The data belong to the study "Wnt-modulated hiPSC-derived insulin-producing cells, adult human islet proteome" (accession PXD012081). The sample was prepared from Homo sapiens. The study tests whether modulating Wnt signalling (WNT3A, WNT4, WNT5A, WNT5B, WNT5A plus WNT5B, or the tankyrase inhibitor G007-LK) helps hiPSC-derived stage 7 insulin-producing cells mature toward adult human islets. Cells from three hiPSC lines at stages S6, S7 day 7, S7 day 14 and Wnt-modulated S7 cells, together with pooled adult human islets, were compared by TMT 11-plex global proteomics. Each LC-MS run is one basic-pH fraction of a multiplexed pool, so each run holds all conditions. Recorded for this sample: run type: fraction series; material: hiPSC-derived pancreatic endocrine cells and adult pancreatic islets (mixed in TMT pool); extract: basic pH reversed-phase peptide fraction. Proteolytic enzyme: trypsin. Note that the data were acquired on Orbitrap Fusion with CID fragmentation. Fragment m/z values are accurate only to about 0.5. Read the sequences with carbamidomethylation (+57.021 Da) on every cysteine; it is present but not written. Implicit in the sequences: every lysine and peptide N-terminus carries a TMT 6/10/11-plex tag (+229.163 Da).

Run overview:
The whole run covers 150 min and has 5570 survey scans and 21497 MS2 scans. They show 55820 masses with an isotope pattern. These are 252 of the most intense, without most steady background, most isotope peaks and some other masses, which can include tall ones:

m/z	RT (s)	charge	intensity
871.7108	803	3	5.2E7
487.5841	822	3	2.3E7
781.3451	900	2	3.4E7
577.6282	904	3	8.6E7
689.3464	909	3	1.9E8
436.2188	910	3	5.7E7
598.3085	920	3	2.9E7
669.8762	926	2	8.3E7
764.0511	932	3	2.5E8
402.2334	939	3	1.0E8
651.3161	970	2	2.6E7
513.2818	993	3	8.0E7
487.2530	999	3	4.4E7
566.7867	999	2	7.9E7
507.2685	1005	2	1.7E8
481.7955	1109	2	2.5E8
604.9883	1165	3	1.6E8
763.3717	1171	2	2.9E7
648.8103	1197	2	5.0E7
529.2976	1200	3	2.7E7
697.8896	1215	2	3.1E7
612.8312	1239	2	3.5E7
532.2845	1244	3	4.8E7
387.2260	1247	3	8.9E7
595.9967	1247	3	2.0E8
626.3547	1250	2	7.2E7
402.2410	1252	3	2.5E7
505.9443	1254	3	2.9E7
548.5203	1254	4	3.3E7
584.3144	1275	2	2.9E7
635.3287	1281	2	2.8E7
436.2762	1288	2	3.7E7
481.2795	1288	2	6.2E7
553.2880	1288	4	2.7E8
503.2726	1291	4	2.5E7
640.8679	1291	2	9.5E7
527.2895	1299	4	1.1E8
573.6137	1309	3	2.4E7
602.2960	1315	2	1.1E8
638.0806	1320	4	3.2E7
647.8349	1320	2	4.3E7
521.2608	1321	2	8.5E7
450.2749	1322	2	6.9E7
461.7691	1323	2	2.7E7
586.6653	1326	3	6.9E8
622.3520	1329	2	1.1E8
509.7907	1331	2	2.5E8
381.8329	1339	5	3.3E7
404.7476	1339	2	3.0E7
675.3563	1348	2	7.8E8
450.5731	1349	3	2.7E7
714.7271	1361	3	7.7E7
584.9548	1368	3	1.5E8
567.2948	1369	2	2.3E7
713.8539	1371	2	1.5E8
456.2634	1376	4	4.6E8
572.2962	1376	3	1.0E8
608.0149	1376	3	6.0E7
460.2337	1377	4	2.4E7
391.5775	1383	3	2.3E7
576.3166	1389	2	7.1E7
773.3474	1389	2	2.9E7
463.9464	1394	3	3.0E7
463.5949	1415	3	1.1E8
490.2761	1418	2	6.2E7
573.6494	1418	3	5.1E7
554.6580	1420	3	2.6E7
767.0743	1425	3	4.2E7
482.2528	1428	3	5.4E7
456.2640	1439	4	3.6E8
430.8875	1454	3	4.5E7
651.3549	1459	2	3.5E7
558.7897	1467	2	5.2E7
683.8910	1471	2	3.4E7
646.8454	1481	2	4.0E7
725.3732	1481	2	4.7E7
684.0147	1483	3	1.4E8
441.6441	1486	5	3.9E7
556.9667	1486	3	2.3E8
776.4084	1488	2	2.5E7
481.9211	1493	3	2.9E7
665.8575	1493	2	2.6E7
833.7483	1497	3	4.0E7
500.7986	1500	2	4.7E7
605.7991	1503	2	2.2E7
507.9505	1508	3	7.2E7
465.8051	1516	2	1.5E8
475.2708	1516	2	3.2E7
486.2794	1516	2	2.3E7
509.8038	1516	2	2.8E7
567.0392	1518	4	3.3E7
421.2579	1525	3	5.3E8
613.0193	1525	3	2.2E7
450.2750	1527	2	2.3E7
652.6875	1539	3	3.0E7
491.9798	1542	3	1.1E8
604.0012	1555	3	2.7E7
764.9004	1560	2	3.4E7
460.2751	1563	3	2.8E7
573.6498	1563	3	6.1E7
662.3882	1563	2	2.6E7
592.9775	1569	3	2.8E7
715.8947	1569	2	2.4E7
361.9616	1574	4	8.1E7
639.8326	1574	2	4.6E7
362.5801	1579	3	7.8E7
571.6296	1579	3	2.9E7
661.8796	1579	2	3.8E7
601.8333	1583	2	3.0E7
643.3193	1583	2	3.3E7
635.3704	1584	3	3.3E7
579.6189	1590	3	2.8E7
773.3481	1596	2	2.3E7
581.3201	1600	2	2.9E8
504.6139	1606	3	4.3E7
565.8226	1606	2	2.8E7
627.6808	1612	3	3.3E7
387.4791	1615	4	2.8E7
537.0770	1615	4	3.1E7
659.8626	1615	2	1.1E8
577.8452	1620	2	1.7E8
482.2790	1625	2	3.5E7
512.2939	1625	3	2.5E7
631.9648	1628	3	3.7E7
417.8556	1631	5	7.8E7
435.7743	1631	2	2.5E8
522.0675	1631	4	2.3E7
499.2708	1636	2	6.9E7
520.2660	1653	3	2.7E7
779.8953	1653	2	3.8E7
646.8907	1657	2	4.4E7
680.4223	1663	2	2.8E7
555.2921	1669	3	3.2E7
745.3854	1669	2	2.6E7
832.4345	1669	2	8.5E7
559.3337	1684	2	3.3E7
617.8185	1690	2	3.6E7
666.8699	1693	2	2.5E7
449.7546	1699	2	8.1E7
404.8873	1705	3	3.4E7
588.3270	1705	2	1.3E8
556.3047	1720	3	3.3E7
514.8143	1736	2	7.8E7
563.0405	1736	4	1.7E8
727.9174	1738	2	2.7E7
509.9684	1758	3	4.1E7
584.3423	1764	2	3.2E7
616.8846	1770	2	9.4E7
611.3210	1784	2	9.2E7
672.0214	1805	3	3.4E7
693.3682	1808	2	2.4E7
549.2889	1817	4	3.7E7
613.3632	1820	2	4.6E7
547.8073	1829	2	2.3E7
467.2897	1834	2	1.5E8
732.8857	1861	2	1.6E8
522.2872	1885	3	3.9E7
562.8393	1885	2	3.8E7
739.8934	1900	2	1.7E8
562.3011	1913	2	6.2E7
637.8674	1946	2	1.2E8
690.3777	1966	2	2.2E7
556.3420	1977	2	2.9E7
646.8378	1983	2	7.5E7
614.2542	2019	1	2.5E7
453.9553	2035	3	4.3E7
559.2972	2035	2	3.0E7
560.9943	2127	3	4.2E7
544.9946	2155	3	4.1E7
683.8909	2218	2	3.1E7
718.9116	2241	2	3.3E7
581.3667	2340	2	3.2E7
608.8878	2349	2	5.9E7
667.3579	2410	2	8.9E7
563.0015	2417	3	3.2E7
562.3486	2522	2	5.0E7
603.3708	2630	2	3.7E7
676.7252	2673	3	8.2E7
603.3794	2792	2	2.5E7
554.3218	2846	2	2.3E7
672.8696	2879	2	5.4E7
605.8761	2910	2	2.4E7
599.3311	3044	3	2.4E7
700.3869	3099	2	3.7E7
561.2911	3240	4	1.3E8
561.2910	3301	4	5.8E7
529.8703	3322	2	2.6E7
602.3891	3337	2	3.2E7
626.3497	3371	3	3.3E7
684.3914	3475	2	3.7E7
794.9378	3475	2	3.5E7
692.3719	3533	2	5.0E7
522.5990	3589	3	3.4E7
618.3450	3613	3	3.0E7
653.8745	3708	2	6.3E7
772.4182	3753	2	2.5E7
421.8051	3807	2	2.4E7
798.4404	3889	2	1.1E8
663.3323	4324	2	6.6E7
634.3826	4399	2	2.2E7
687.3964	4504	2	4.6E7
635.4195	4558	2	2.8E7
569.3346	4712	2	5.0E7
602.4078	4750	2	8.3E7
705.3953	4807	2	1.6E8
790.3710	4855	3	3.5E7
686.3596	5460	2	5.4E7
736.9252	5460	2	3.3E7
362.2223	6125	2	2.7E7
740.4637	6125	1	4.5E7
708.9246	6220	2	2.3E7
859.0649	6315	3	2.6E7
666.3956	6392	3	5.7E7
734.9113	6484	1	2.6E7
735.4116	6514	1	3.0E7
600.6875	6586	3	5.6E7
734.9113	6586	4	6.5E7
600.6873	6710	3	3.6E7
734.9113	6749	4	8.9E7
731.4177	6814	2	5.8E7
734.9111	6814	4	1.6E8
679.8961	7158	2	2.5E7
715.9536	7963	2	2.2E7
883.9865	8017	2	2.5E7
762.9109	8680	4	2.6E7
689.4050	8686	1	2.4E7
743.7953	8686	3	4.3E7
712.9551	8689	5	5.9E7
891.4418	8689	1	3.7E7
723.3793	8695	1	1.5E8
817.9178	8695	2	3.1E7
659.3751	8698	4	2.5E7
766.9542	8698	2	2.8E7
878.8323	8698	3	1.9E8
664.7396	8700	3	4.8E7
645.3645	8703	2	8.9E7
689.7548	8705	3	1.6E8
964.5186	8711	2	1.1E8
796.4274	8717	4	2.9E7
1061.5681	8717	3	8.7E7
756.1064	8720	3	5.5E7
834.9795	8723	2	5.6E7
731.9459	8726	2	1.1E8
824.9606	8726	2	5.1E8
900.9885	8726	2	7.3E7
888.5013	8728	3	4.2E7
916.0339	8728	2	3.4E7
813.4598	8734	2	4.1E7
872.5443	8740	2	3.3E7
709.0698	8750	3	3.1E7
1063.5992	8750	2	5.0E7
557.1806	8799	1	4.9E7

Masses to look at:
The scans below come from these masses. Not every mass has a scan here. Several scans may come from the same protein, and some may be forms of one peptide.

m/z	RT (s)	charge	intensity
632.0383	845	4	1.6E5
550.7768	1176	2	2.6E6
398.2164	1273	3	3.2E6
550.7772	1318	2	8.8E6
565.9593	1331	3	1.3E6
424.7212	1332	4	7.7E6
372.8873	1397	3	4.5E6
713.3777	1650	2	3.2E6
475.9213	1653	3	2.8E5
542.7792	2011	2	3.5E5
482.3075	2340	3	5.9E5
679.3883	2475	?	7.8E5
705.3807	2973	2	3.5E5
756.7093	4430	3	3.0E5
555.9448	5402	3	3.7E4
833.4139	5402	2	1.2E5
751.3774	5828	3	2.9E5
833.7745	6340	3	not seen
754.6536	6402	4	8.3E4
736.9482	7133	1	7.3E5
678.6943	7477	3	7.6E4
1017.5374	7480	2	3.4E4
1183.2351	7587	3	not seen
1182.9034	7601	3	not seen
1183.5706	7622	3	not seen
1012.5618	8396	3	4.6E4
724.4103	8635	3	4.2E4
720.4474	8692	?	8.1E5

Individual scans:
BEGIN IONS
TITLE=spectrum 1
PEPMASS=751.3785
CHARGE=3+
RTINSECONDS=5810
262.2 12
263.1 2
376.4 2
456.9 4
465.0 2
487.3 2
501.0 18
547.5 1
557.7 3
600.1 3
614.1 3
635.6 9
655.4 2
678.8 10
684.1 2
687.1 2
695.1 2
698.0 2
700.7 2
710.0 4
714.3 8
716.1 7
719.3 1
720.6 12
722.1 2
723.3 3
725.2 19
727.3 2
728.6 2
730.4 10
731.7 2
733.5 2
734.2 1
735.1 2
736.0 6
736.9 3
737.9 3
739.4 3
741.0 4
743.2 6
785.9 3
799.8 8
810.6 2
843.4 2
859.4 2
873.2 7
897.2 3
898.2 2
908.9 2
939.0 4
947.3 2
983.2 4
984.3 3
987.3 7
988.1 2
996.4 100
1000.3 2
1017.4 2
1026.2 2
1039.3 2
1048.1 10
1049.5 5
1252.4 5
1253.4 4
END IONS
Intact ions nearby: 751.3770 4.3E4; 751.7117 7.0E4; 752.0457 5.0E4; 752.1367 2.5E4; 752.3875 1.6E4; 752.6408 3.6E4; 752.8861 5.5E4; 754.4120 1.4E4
Proposed peptide: EQIREDILENQFMDSR
Probability correct: 99%
Runners-up: none
Source protein: Glutathione S-transferase Mu 2 (GSTM2, P28161)
Marked peaks:
| m/z | ion |
|---|---|
| 262.2 | y_2+ |
| 655.4 | y_5+ |
| 897.2 | y_7+ |
| 501.0 | b_6++ |
| 614.1 | b_8++ |
| 678.8 | b_9++ |
| 799.8 | b_11++ |
| 873.2 | b_12++ |
| 996.4 | b_14++ |
| 739.4 | b_4-NH3+ |
| 898.2 | y_7+ M+1 |

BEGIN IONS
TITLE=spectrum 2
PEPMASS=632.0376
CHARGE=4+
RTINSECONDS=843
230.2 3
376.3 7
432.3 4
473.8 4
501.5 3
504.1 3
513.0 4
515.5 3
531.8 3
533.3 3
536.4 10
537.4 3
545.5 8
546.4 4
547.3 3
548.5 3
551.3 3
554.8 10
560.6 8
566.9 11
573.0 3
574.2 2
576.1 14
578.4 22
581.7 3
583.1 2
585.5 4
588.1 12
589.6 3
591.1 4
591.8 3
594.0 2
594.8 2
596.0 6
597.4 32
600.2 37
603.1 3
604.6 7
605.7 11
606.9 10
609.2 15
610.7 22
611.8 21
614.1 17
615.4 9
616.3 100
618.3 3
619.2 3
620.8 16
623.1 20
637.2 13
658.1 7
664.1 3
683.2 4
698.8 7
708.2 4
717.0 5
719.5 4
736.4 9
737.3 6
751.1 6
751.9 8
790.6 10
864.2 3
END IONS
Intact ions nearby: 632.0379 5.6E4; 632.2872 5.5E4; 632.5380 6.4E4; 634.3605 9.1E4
Proposed peptide: SDM[Oxidation]ETHM[Oxidation]AAEHCQVTCK
Probability correct: 99%
Runners-up: none
Source protein: TRAF-type zinc finger domain-containing protein 1 (TRAFD1, O14545)
Marked peaks:
| m/z | ion |
|---|---|
| 376.3 | y_1+ |
| 536.4 | y_2+ |
| 637.2 | y_3+ |
| 736.4 | y_4+ |
| 717.0 | y_10++ |
| 790.6 | y_11++ |
| 432.3 | b_2+ |
| 708.2 | b_4+ |
| 554.8 | b_12+++ |
| 597.4 | b_13+++ |
| 609.2 | b_9-H2O++ |
| 551.3 | a_3+ |
| 537.4 | y_2+ M+1 |

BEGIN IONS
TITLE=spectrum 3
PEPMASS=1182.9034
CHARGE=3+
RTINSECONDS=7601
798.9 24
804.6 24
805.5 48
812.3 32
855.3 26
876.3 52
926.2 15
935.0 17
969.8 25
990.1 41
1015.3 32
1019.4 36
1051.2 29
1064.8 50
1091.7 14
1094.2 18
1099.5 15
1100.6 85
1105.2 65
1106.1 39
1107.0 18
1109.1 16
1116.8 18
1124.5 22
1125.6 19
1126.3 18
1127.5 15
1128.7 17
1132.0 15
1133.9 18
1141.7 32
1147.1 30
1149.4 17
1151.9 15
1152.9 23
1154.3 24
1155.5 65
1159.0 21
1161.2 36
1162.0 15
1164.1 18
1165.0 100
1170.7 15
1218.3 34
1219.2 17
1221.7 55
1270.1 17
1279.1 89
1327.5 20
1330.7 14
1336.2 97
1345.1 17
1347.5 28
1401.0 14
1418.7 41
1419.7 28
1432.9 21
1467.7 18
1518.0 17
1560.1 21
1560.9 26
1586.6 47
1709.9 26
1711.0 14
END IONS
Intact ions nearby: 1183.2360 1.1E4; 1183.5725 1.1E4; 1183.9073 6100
Proposed peptide: ASHLGNELEGTEELCCVAELDNPM[Oxidation]QQK
Probability correct: 99%
Runners-up: none
Source protein: Phospholipid transfer protein C2CD2L (C2CD2L, O14523)
Marked peaks:
| m/z | ion |
|---|---|
| 876.3 | y_5+ |
| 990.1 | y_6+ |
| 1105.2 | y_7+ |
| 1218.3 | y_8+ |
| 1347.5 | y_9+ |
| 1418.7 | y_10+ |
| 1155.5 | y_17++ |
| 1051.2 | b_8+ |
| 798.9 | b_13++ |
| 855.3 | b_14++ |
| 935.0 | b_15++ |
| 1015.3 | b_16++ |
| 1064.8 | b_17++ |
| 1100.6 | b_18++ |
| 1165.0 | b_19++ |
| 1221.7 | b_20++ |
| 1279.1 | b_21++ |
| 1336.2 | b_22++ |
| 1586.6 | b_26++ |
| 926.2 | b_15-H2O++ |
| 1106.1 | y_7+ M+1 |
| 1219.2 | y_8+ M+1 |
| 1419.7 | y_10+ M+1 |

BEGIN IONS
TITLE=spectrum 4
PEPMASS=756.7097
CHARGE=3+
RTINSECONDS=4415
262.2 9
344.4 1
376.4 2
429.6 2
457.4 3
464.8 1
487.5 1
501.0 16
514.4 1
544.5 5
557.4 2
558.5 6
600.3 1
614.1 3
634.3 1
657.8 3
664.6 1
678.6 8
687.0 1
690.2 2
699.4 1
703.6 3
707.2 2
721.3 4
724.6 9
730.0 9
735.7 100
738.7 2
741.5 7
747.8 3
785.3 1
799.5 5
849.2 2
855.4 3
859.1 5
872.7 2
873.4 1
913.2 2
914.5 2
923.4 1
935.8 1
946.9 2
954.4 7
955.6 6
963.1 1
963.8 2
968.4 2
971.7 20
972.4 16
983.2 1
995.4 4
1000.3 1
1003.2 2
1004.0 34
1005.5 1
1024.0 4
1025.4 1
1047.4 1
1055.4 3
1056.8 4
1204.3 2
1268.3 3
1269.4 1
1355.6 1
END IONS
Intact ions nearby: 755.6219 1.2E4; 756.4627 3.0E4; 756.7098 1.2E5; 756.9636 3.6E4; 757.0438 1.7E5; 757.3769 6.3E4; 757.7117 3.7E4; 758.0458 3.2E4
Compared with scan 1, the neutral mass is about 15.99 Da heavier. The peaks in common include scan 1's b_6++, b_8++, b_9++ and y_2+. Shifted by that mass, divided by the ion's charge: scan 1's b_14++ to 1004.0.
Proposed peptide: EQIREDILENQFM[Oxidation]DSR
Probability correct: 99%
Runners-up: none
Source protein: Glutathione S-transferase Mu 2 (GSTM2, P28161)
Marked peaks:
| m/z | ion |
|---|---|
| 262.2 | y_2+ |
| 457.4 | y_7++ |
| 955.6 | y_15++ |
| 501.0 | b_6++ |
| 614.1 | b_8++ |
| 678.6 | b_9++ |
| 735.7 | b_10++ |
| 1004.0 | b_14++ |
| 747.8 | y_12-H2O++ |
| 972.4 | a_6+ |

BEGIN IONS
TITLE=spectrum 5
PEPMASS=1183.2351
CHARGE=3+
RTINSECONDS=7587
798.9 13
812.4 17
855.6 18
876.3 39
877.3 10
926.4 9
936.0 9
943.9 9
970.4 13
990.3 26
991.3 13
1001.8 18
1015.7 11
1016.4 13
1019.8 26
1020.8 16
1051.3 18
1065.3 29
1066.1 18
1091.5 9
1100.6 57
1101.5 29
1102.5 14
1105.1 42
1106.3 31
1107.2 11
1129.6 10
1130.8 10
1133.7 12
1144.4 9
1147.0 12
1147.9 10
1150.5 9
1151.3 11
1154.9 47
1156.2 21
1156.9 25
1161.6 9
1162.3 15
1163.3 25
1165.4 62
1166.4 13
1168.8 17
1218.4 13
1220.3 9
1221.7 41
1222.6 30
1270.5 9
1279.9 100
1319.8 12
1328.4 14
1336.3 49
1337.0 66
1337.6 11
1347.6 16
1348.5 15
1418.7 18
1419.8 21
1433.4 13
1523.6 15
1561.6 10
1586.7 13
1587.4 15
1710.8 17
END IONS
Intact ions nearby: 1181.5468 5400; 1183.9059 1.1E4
Proposed peptide: ASHLGNELEGTEELCCVAELDNPM[Oxidation]QQK isolated at M+1
Probability correct: 70%
Runners-up: ASHLGN[Deamidated]ELEGTEELCCVAELDNPM[Oxidation]QQK, probability 10%
Source protein: Phospholipid transfer protein C2CD2L (C2CD2L, O14523), if the peptide is right
Marked peaks for the leading candidate:
| m/z | ion |
|---|---|
| 876.3 | y_5+ |
| 990.3 | y_6+ |
| 1218.4 | y_8+ |
| 1347.6 | y_9+ |
| 1418.7 | y_10+ |
| 1105.1 | y_16++ |
| 1051.3 | b_8+ |
| 798.9 | b_13++ |
| 855.6 | b_14++ |
| 1015.7 | b_16++ |
| 1065.3 | b_17++ |
| 1100.6 | b_18++ |
| 1165.4 | b_19++ |
| 1221.7 | b_20++ |
| 1336.3 | b_22++ |
| 1163.3 | b_9-NH3+ |
| 877.3 | y_5+ M+1 |
| 991.3 | y_6+ M+1 |
| 1348.5 | y_9+ M+1 |

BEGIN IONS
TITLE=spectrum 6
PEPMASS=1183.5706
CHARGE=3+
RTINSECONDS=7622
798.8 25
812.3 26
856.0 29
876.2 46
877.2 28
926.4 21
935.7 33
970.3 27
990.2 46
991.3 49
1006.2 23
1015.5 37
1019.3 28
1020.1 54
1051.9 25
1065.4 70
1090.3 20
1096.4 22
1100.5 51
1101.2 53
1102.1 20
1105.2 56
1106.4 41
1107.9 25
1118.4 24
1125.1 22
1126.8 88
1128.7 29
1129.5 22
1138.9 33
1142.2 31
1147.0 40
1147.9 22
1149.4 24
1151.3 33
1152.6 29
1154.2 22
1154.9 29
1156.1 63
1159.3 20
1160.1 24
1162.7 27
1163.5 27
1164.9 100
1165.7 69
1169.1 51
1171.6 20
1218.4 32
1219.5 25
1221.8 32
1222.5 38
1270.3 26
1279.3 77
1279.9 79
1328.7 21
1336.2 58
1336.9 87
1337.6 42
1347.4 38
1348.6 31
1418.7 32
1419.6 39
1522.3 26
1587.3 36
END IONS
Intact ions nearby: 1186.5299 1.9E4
Proposed peptide: ASHLGNELEGTEELCCVAELDNPM[Oxidation]QQK isolated at M+2
Probability correct: 65%
Runners-up: ASHLGNELEGTEELCCVAELDNP[Oxidation]MQQK isolated at M+2, probability 15%; ASHLGNELEGTEELCCVAELDN[Deamidated]PM[Oxidation]QQK isolated at M+1, probability 5%
Source protein: Phospholipid transfer protein C2CD2L (C2CD2L, O14523)
Marked peaks for the leading candidate:
| m/z | ion |
|---|---|
| 876.2 | y_5+ |
| 990.2 | y_6+ |
| 1105.2 | y_7+ |
| 1218.4 | y_8+ |
| 1347.4 | y_9+ |
| 1418.7 | y_10+ |
| 798.8 | b_13++ |
| 935.7 | b_15++ |
| 1015.5 | b_16++ |
| 1065.4 | b_17++ |
| 1100.5 | b_18++ |
| 1164.9 | b_19++ |
| 1221.8 | b_20++ |
| 1279.3 | b_21++ |
| 1336.2 | b_22++ |
| 1522.3 | b_25++ |
| 926.4 | b_15-H2O++ |
| 1006.2 | b_16-H2O++ |
| 877.2 | y_5+ M+1 |
| 1106.4 | y_7+ M+1 |
| 1219.5 | y_8+ M+1 |
| 1348.6 | y_9+ M+1 |

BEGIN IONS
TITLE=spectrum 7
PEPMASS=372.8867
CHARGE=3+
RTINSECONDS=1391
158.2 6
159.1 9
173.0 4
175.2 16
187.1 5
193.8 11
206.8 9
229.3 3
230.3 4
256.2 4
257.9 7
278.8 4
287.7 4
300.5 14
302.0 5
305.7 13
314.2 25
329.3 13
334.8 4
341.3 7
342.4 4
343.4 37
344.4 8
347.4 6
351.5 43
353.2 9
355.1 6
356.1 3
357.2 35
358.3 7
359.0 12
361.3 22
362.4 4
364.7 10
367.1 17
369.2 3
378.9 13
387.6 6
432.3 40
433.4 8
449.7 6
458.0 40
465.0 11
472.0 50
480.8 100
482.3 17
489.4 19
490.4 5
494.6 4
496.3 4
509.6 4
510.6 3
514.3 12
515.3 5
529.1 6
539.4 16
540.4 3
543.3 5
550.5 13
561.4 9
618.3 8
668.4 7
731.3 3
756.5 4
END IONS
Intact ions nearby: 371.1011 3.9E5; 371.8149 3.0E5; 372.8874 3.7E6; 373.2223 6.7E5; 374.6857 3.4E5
Proposed peptide: RLGEAWR
Probability correct: 98%
Runners-up: none
Source protein: Nestin (NES, P48681)
Marked peaks:
| m/z | ion |
|---|---|
| 175.2 | y_1+ |
| 361.3 | y_2+ |
| 432.3 | y_3+ |
| 561.4 | y_4+ |
| 618.3 | y_5+ |
| 731.3 | y_6+ |
| 193.8 | b_1++ |
| 343.4 | b_4++ |
| 756.5 | b_5+ |
| 378.9 | b_5++ |
| 472.0 | b_6++ |
| 158.2 | y_1-NH3+ |
| 482.3 | b_2-NH3+ |
| 539.4 | b_3-NH3+ |
| 367.1 | p-H2O+++ |
| 159.1 | imm. W |
| 362.4 | y_2+ M+1 |
| 433.4 | y_3+ M+1 |
| 540.4 | b_3-NH3+ M+1 |

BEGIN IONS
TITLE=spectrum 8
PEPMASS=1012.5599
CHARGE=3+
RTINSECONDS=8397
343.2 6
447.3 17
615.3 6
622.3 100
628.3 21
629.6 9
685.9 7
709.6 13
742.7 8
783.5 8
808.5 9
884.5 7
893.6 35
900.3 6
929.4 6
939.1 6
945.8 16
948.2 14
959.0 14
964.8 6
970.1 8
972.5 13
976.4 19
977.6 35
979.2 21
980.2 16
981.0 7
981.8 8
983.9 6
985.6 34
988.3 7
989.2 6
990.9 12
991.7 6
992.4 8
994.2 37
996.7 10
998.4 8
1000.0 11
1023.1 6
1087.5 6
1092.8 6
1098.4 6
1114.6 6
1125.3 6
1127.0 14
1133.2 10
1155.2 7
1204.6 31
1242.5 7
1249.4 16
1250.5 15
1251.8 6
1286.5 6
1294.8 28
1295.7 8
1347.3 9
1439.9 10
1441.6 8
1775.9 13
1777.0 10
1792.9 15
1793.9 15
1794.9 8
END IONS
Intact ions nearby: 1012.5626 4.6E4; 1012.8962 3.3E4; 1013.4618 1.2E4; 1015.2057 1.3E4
Proposed peptide: LIGDAAKNQVAM[Oxidation]NPTNTIFDAK
Probability correct: 15%
Runners-up: LIGDAAKNQVAMNP[Oxidation]TNTIFDAK, probability 10%
Source protein: Heat shock-related 70 kDa protein 2 (HSPA2, P54652), if the peptide is right
Marked peaks for the leading candidate:
| m/z | ion |
|---|---|
| 447.3 | y_2+ |
| 709.6 | y_4+ |
| 1204.6 | y_18++ |
| 1347.3 | y_21++ |
| 343.2 | b_1+ |
| 628.3 | b_4+ |
| 1000.0 | b_15++ |
| 1155.2 | b_18-H2O++ |

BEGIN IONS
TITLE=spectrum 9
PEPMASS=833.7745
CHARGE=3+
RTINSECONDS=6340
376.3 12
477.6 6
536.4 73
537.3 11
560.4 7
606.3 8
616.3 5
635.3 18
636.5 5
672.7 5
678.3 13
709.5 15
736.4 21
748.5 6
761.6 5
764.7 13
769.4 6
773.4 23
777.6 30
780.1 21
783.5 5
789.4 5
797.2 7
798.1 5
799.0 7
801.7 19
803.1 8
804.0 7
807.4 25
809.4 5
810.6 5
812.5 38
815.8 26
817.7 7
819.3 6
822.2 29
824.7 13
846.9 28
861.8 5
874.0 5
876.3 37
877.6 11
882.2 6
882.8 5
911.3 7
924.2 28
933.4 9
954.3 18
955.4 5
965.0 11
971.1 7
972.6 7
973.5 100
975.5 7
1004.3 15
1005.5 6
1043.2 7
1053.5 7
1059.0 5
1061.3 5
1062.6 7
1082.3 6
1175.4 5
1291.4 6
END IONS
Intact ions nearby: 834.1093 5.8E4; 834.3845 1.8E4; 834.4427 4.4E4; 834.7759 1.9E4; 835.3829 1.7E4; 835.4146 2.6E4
Proposed peptide: DGYIVVGAGNNQQFATVCK
Probability correct: 99%
Runners-up: none
Source protein: Succinyl-CoA:glutarate CoA-transferase (SUGCT, Q9HAC7)
Marked peaks:
| m/z | ion |
|---|---|
| 376.3 | y_1+ |
| 536.4 | y_2+ |
| 635.3 | y_3+ |
| 736.4 | y_4+ |
| 807.4 | y_5+ |
| 954.3 | y_6+ |
| 748.5 | y_11++ |
| 812.5 | y_13++ |
| 678.3 | b_4+ |
| 777.6 | b_5+ |
| 876.3 | b_6+ |
| 933.4 | b_7+ |
| 1004.3 | b_8+ |
| 709.5 | b_12++ |
| 773.4 | b_13++ |
| 846.9 | b_14++ |
| 1062.6 | b_18++ |
| 789.4 | y_5-H2O+ |
| 924.2 | b_16-H2O++ |
| 973.5 | b_17-H2O++ |
| 955.4 | y_6+ M+1 |

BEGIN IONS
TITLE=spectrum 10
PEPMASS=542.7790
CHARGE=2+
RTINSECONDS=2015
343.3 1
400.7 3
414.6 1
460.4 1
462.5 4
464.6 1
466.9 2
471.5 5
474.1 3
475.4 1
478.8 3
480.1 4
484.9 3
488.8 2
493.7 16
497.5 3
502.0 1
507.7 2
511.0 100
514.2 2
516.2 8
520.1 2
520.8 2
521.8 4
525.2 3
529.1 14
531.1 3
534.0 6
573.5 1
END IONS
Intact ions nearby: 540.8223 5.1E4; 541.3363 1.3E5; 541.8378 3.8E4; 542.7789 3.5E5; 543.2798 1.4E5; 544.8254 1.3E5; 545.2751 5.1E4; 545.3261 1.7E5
Proposed peptide: IMMM[Oxidation]GTR
Probability correct: 60%
Runners-up: IMM[Oxidation]MGTR, probability 25%
Source protein: Ubiquitin-like domain-containing CTD phosphatase 1 (UBLCP1, Q8WVY7)
Marked peaks for the leading candidate:
| m/z | ion |
|---|---|
| 480.1 | y_4+ |

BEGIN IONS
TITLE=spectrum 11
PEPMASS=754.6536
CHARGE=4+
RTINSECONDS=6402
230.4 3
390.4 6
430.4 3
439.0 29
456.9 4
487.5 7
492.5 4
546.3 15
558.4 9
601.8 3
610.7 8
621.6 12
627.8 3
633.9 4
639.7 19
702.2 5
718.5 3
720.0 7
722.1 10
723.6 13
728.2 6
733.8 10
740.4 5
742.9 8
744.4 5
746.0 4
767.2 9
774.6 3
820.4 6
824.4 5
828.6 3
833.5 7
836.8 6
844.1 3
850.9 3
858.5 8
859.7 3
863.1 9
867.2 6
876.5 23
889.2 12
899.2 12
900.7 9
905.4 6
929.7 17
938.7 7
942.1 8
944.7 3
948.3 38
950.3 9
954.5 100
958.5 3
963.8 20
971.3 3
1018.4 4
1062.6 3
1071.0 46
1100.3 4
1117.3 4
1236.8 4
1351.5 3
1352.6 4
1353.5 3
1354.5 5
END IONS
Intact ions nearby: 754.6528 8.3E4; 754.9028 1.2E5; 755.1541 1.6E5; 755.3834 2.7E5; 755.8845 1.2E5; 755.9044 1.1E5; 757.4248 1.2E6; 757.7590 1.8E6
Proposed peptide: SLGAWNLENLRSPEEVDKESQR
Probability correct: 99%
Runners-up: none
Source protein: Nestin (NES, P48681)
Marked peaks:
| m/z | ion |
|---|---|
| 876.5 | y_5+ |
| 439.0 | y_5++ |
| 546.3 | y_7++ |
| 610.7 | y_8++ |
| 723.6 | y_10++ |
| 767.2 | y_11++ |
| 958.5 | y_14++ |
| 639.7 | y_14+++ |
| 863.1 | y_20+++ |
| 900.7 | y_21+++ |
| 430.4 | b_2+ |
| 558.4 | b_4+ |
| 744.4 | b_5+ |
| 858.5 | b_6+ |
| 742.9 | b_11++ |
| 899.2 | b_14++ |
| 963.8 | b_15++ |
| 1071.0 | b_17++ |
| 948.3 | b_21+++ |
| 733.8 | b_11-H2O++ or b_11-NH3++ |
| 954.5 | b_15-H2O++ or b_7-NH3+ |

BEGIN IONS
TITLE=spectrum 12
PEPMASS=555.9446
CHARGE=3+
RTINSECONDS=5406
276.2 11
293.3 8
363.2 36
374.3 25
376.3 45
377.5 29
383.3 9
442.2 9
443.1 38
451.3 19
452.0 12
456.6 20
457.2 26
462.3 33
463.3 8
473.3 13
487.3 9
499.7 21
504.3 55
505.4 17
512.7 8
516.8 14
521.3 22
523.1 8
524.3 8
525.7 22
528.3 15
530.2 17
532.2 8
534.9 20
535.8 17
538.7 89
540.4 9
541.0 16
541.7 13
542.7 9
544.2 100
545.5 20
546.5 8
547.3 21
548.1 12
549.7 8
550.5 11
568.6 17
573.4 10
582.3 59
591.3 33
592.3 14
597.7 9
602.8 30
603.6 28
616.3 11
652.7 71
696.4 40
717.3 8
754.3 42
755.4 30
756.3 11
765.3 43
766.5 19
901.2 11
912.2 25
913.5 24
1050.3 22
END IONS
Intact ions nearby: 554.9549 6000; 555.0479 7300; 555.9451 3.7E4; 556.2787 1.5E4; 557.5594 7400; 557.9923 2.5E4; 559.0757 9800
Proposed peptide: VM[Oxidation]ASMFYEVSTR
Probability correct: 95%
Runners-up: none
Source protein: Multifunctional protein CAD (CAD, P27708)
Marked peaks:
| m/z | ion |
|---|---|
| 276.2 | y_2+ |
| 363.2 | y_3+ |
| 462.3 | y_4+ |
| 591.3 | y_5+ |
| 754.3 | y_6+ |
| 901.2 | y_7+ |
| 451.3 | y_7++ |
| 516.8 | y_8++ |
| 547.3 | b_3+ |
| 765.3 | b_5+ |
| 538.7 | b_7++ |
| 602.8 | b_8++ |
| 652.7 | b_9++ |
| 616.3 | b_4-H2O+ |
| 463.3 | y_4+ M+1 |
| 592.3 | y_5+ M+1 |

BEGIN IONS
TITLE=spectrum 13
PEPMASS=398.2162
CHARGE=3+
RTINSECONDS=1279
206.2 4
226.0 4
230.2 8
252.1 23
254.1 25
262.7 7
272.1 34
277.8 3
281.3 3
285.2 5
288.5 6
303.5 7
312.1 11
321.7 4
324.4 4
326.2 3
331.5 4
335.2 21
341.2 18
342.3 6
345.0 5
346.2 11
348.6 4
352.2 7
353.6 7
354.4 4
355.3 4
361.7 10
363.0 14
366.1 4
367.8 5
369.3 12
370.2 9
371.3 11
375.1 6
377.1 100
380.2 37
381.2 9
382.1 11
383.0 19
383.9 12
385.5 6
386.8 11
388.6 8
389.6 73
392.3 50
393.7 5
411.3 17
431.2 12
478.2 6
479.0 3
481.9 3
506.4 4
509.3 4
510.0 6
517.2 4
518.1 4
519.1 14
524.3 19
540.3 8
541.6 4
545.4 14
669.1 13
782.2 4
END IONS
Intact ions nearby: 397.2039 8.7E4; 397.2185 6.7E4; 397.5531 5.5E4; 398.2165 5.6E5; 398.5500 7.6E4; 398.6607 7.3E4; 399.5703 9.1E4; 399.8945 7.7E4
Proposed peptide: M[Oxidation]YELVHR
Probability correct: 99%
Runners-up: none
Source protein: mRNA export factor GLE1 (GLE1, Q53GS7)
Marked peaks:
| m/z | ion |
|---|---|
| 312.1 | y_2+ |
| 411.3 | y_3+ |
| 524.3 | y_4+ |
| 262.7 | y_4++ |
| 377.1 | b_1+ |
| 540.3 | b_2+ |
| 669.1 | b_3+ |
| 782.2 | b_4+ |

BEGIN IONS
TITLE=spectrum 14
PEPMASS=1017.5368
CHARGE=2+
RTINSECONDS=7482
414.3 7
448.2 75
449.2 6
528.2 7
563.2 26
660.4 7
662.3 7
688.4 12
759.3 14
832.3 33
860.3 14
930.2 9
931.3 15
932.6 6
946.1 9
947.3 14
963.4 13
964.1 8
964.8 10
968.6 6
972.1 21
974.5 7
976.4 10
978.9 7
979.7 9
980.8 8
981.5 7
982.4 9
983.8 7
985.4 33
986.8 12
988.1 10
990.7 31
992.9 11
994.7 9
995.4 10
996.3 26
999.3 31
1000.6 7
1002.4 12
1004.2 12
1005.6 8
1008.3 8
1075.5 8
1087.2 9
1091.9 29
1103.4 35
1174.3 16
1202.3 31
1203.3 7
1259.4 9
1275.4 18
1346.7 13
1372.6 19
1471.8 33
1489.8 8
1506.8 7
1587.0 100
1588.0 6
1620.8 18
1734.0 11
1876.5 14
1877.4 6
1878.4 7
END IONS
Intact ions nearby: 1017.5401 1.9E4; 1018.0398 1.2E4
Proposed peptide: AINCATSGVVGLVN[Deamidated]CLR
Probability correct: 99%
Runners-up: none
Source protein: Fatty acid synthase (FASN, P49327)
Marked peaks:
| m/z | ion |
|---|---|
| 448.2 | y_3+ |
| 563.2 | y_4+ |
| 662.3 | y_5+ |
| 832.3 | y_7+ |
| 931.3 | y_8+ |
| 1087.2 | y_10+ |
| 1174.3 | y_11+ |
| 1275.4 | y_12+ |
| 1346.7 | y_13+ |
| 1506.8 | y_14+ |
| 1620.8 | y_15+ |
| 1734.0 | y_16+ |
| 414.3 | b_2+ |
| 528.2 | b_3+ |
| 688.4 | b_4+ |
| 759.3 | b_5+ |
| 860.3 | b_6+ |
| 947.3 | b_7+ |
| 1004.2 | b_8+ |
| 1103.4 | b_9+ |
| 1202.3 | b_10+ |
| 1259.4 | b_11+ |
| 1372.6 | b_12+ |
| 1471.8 | b_13+ |
| 1587.0 | b_14+ |
| 930.2 | b_7-NH3+ |
| 660.4 | a_4+ |
| 976.4 | a_8+ |
| 1075.5 | a_9+ |
| 1008.3 | p-H2O++ |
| 449.2 | y_3+ M+1 |
| 1203.3 | b_10+ M+1 |
| 1588.0 | b_14+ M+1 |

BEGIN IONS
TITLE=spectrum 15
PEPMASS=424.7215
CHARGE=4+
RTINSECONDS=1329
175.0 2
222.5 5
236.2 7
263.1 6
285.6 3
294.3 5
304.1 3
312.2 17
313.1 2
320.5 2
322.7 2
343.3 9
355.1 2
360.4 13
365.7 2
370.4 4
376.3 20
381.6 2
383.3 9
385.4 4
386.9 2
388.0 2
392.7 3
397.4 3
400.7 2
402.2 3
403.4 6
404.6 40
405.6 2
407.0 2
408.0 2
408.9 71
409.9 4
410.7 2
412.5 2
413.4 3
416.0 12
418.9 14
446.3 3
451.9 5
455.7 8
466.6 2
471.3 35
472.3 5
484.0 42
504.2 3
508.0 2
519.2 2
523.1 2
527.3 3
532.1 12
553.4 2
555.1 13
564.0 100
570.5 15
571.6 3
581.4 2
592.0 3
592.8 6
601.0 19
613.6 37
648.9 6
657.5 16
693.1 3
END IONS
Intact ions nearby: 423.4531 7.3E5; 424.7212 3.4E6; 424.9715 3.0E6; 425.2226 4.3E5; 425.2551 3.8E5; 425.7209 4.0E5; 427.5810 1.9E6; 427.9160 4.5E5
Proposed peptide: LQVCGHEM[Oxidation]LAHR
Probability correct: 99%
Runners-up: none
Source protein: Influenza virus NS1A-binding protein (IVNS1ABP, Q9Y6Y0)
Marked peaks:
| m/z | ion |
|---|---|
| 312.2 | y_2+ |
| 383.3 | y_3+ |
| 455.7 | y_7++ |
| 484.0 | y_8++ |
| 564.0 | y_9++ |
| 376.3 | y_9+++ |
| 613.6 | y_10++ |
| 343.3 | b_1+ |
| 471.3 | b_2+ |
| 570.5 | b_3+ |
| 601.0 | b_8++ |
| 657.5 | b_9++ |
| 553.4 | b_3-NH3+ |
| 472.3 | b_2+ M+1 |
| 571.6 | b_3+ M+1 |

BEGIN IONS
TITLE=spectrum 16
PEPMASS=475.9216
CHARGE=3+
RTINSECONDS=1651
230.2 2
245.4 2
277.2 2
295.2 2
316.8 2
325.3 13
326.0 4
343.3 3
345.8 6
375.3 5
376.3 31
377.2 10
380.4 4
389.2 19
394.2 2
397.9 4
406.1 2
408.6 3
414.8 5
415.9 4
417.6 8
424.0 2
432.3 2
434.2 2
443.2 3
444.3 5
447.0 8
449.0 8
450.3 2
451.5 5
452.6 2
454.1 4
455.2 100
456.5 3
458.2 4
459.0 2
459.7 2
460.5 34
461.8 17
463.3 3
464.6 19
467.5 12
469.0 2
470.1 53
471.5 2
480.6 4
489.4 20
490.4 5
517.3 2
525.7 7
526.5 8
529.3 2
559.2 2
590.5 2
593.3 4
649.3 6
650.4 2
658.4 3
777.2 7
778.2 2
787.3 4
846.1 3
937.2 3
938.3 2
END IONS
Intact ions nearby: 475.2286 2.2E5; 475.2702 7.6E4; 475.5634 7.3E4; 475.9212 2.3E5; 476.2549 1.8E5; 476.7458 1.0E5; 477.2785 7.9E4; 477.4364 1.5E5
Proposed peptide: TM[Oxidation]DPSCLK
Probability correct: 95%
Runners-up: none
Source protein: Histone acetyltransferase KAT7 (KAT7, O95251)
Marked peaks:
| m/z | ion |
|---|---|
| 376.3 | y_1+ |
| 489.4 | y_2+ |
| 649.3 | y_3+ |
| 325.3 | y_3++ |
| 593.3 | b_3+ |
| 345.8 | b_4++ |
| 777.2 | b_5+ |
| 389.2 | b_5++ |
| 525.7 | b_7++ |
| 460.5 | b_6-H2O++ |
| 470.1 | p-H2O+++ |
| 377.2 | y_1+ M+1 |
| 490.4 | y_2+ M+1 |
| 650.4 | y_3+ M+1 |
| 778.2 | b_5+ M+1 |

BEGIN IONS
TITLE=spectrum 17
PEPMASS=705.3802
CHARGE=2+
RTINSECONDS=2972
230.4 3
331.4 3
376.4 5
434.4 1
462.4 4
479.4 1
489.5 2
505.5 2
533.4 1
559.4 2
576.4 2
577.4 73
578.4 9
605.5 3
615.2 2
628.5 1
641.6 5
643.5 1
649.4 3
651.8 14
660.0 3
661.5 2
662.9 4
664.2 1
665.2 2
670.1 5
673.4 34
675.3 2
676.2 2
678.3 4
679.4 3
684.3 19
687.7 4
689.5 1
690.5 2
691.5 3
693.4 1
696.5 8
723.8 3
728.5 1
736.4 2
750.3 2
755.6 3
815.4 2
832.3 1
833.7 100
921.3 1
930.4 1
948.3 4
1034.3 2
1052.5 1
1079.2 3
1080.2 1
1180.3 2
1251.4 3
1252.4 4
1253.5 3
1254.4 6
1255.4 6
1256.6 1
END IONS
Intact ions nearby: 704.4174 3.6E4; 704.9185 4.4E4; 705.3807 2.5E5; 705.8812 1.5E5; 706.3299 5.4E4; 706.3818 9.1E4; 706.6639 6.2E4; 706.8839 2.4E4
Against scan 16, this peptide measures about 16.00 Da lighter. Shared peaks include scan 16's y_1+, y_2+ and y_3+. Shifted by that mass: that scan's b_3+ to 577.4.
Proposed peptide: TMDPSCLK
Probability correct: 99%
Runners-up: none
Source protein: Histone acetyltransferase KAT7 (KAT7, O95251)
Marked peaks:
| m/z | ion |
|---|---|
| 376.4 | y_1+ |
| 489.5 | y_2+ |
| 649.4 | y_3+ |
| 833.7 | y_5+ |
| 331.4 | b_1+ |
| 462.4 | b_2+ |
| 577.4 | b_3+ |
| 696.5 | p-H2O++ |
| 578.4 | b_3+ M+1 |

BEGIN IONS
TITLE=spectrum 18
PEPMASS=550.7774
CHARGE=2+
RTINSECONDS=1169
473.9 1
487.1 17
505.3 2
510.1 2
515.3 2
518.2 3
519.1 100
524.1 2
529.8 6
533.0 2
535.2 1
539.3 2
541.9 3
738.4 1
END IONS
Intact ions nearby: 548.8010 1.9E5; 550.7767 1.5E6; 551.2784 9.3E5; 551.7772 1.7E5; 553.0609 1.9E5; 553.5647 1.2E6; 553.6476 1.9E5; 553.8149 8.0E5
Proposed peptide: IMM[Oxidation]M[Oxidation]GTR
Probability correct: 35%
Runners-up: IM[Oxidation]M[Oxidation]MGTR, probability 15%; IM[Oxidation]MM[Oxidation]GTR, probability 10%
Source protein: Ubiquitin-like domain-containing CTD phosphatase 1 (UBLCP1, Q8WVY7), if the peptide is right
Marked peaks for the leading candidate:
| m/z | ion |
|---|---|
| 541.9 | p-H2O++ |

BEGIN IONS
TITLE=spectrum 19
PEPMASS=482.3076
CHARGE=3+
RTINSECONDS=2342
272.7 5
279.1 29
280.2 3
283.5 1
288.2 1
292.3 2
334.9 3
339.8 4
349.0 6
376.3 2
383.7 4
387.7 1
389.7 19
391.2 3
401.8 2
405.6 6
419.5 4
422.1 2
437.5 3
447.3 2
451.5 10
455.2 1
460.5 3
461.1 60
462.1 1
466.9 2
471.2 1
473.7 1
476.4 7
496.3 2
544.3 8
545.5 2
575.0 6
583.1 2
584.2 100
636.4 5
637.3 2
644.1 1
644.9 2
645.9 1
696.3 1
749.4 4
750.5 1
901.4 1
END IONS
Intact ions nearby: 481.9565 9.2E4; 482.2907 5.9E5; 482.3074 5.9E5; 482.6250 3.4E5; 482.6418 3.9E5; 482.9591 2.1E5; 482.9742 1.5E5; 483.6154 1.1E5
Proposed peptide: RVM[Oxidation]GLVPAK
Probability correct: 90%
Runners-up: none
Source protein: Fatty acid synthase (FASN, P49327)
Marked peaks:
| m/z | ion |
|---|---|
| 447.3 | y_2+ |
| 544.3 | y_3+ |
| 272.7 | y_3++ |
| 401.8 | b_5++ |
| 451.5 | b_6++ |
| 545.5 | y_3+ M+1 |

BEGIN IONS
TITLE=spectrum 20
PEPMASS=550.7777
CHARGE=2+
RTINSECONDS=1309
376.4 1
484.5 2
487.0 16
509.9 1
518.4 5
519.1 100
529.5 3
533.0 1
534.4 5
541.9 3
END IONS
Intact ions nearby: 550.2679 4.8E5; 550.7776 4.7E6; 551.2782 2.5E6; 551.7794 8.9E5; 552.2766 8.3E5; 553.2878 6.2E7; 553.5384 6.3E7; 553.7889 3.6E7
Proposed peptide: IMM[Oxidation]M[Oxidation]GTR
Probability correct: 20%
Runners-up: IM[Oxidation]M[Oxidation]MGTR, probability 20%; IM[Oxidation]MM[Oxidation]GTR, probability 20%
Source protein: Ubiquitin-like domain-containing CTD phosphatase 1 (UBLCP1, Q8WVY7), if the peptide is right
Marked peaks for the leading candidate:
| m/z | ion |
|---|---|
| 541.9 | p-H2O++ |

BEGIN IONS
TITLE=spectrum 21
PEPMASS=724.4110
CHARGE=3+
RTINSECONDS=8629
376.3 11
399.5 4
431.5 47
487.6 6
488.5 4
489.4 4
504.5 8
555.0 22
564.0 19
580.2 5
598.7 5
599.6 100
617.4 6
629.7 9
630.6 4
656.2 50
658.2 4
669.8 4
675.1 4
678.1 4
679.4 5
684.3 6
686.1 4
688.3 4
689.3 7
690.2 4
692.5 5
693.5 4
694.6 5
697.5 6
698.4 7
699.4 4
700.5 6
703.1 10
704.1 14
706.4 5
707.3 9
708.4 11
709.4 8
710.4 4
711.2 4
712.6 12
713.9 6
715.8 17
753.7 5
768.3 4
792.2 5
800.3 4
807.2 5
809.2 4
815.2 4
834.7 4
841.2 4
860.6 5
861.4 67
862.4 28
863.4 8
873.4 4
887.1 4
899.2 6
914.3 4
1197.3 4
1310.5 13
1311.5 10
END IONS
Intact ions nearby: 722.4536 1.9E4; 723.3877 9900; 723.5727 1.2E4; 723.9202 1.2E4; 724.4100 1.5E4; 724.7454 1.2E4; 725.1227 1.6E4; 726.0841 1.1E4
Proposed peptide: ENAGVDPTLAIPM[Oxidation]IQK
Probability correct: 99%
Runners-up: none
Source protein: G-patch domain and KOW motifs-containing protein (GPKOW, Q92917)
Marked peaks:
| m/z | ion |
|---|---|
| 376.3 | y_1+ |
| 504.5 | y_2+ |
| 617.4 | y_3+ |
| 861.4 | y_5+ |
| 431.5 | y_5++ |
| 700.5 | b_5+ |
| 815.2 | b_6+ |
| 564.0 | b_9++ |
| 599.6 | b_10++ |
| 1310.5 | b_11+ |
| 656.2 | b_11++ |
| 555.0 | b_9-H2O++ |
| 862.4 | y_5+ M+1 |
| 1311.5 | b_11+ M+1 |

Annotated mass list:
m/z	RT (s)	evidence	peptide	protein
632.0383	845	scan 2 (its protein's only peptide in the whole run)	SDM[Oxidation]ETHM[Oxidation]AAEHCQVTCK	TRAFD1 (rests on one peptide)
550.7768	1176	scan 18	IMM[Oxidation]M[Oxidation]GTR (only a guess)	UBLCP1, if the peptide is right
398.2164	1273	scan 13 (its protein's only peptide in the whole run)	M[Oxidation]YELVHR	GLE1 (rests on one peptide)
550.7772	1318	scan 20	IMM[Oxidation]M[Oxidation]GTR (only a guess)	UBLCP1, if the peptide is right
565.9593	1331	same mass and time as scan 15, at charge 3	LQVCGHEM[Oxidation]LAHR	IVNS1ABP
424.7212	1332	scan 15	LQVCGHEM[Oxidation]LAHR	IVNS1ABP
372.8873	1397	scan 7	RLGEAWR	NES
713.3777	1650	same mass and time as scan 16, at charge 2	TM[Oxidation]DPSCLK	KAT7
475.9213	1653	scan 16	TM[Oxidation]DPSCLK	KAT7
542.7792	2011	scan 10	IMMM[Oxidation]GTR (site uncertain)	UBLCP1
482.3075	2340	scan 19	RVM[Oxidation]GLVPAK	FASN
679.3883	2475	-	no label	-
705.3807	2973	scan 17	TMDPSCLK	KAT7
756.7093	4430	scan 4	EQIREDILENQFM[Oxidation]DSR	GSTM2
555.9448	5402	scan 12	VM[Oxidation]ASMFYEVSTR	CAD
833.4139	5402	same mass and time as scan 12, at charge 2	VM[Oxidation]ASMFYEVSTR	CAD
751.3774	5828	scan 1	EQIREDILENQFMDSR	GSTM2
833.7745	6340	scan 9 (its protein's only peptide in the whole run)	DGYIVVGAGNNQQFATVCK	SUGCT (rests on one peptide)
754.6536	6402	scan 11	SLGAWNLENLRSPEEVDKESQR	NES
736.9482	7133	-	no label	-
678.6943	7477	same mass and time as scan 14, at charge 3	AINCATSGVVGLVN[Deamidated]CLR	FASN
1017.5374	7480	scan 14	AINCATSGVVGLVN[Deamidated]CLR	FASN
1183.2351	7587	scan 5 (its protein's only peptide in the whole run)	ASHLGNELEGTEELCCVAELDNPM[Oxidation]QQK isolated at M+1 (uncertain)	C2CD2L, if the peptide is right (rests on one peptide)
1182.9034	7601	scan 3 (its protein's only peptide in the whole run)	ASHLGNELEGTEELCCVAELDNPM[Oxidation]QQK	C2CD2L (rests on one peptide)
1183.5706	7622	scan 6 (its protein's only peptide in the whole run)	ASHLGNELEGTEELCCVAELDNPM[Oxidation]QQK isolated at M+2 (modification uncertain)	C2CD2L (rests on one peptide)
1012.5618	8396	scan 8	LIGDAAKNQVAM[Oxidation]NPTNTIFDAK (only a guess)	HSPA2, if the peptide is right
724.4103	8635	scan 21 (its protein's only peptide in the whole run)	ENAGVDPTLAIPM[Oxidation]IQK	GPKOW (rests on one peptide)
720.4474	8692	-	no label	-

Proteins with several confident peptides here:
- Scans 7 and 11: 2 peptides of Nestin (NES, P48681). These scans cover residues 181-187 and 894-915 of its 1621 residues.
- Scans 14 and 19: 2 peptides of Fatty acid synthase (FASN, P49327). These scans cover residues 1445-1461 and 1612-1620 of its 2511 residues.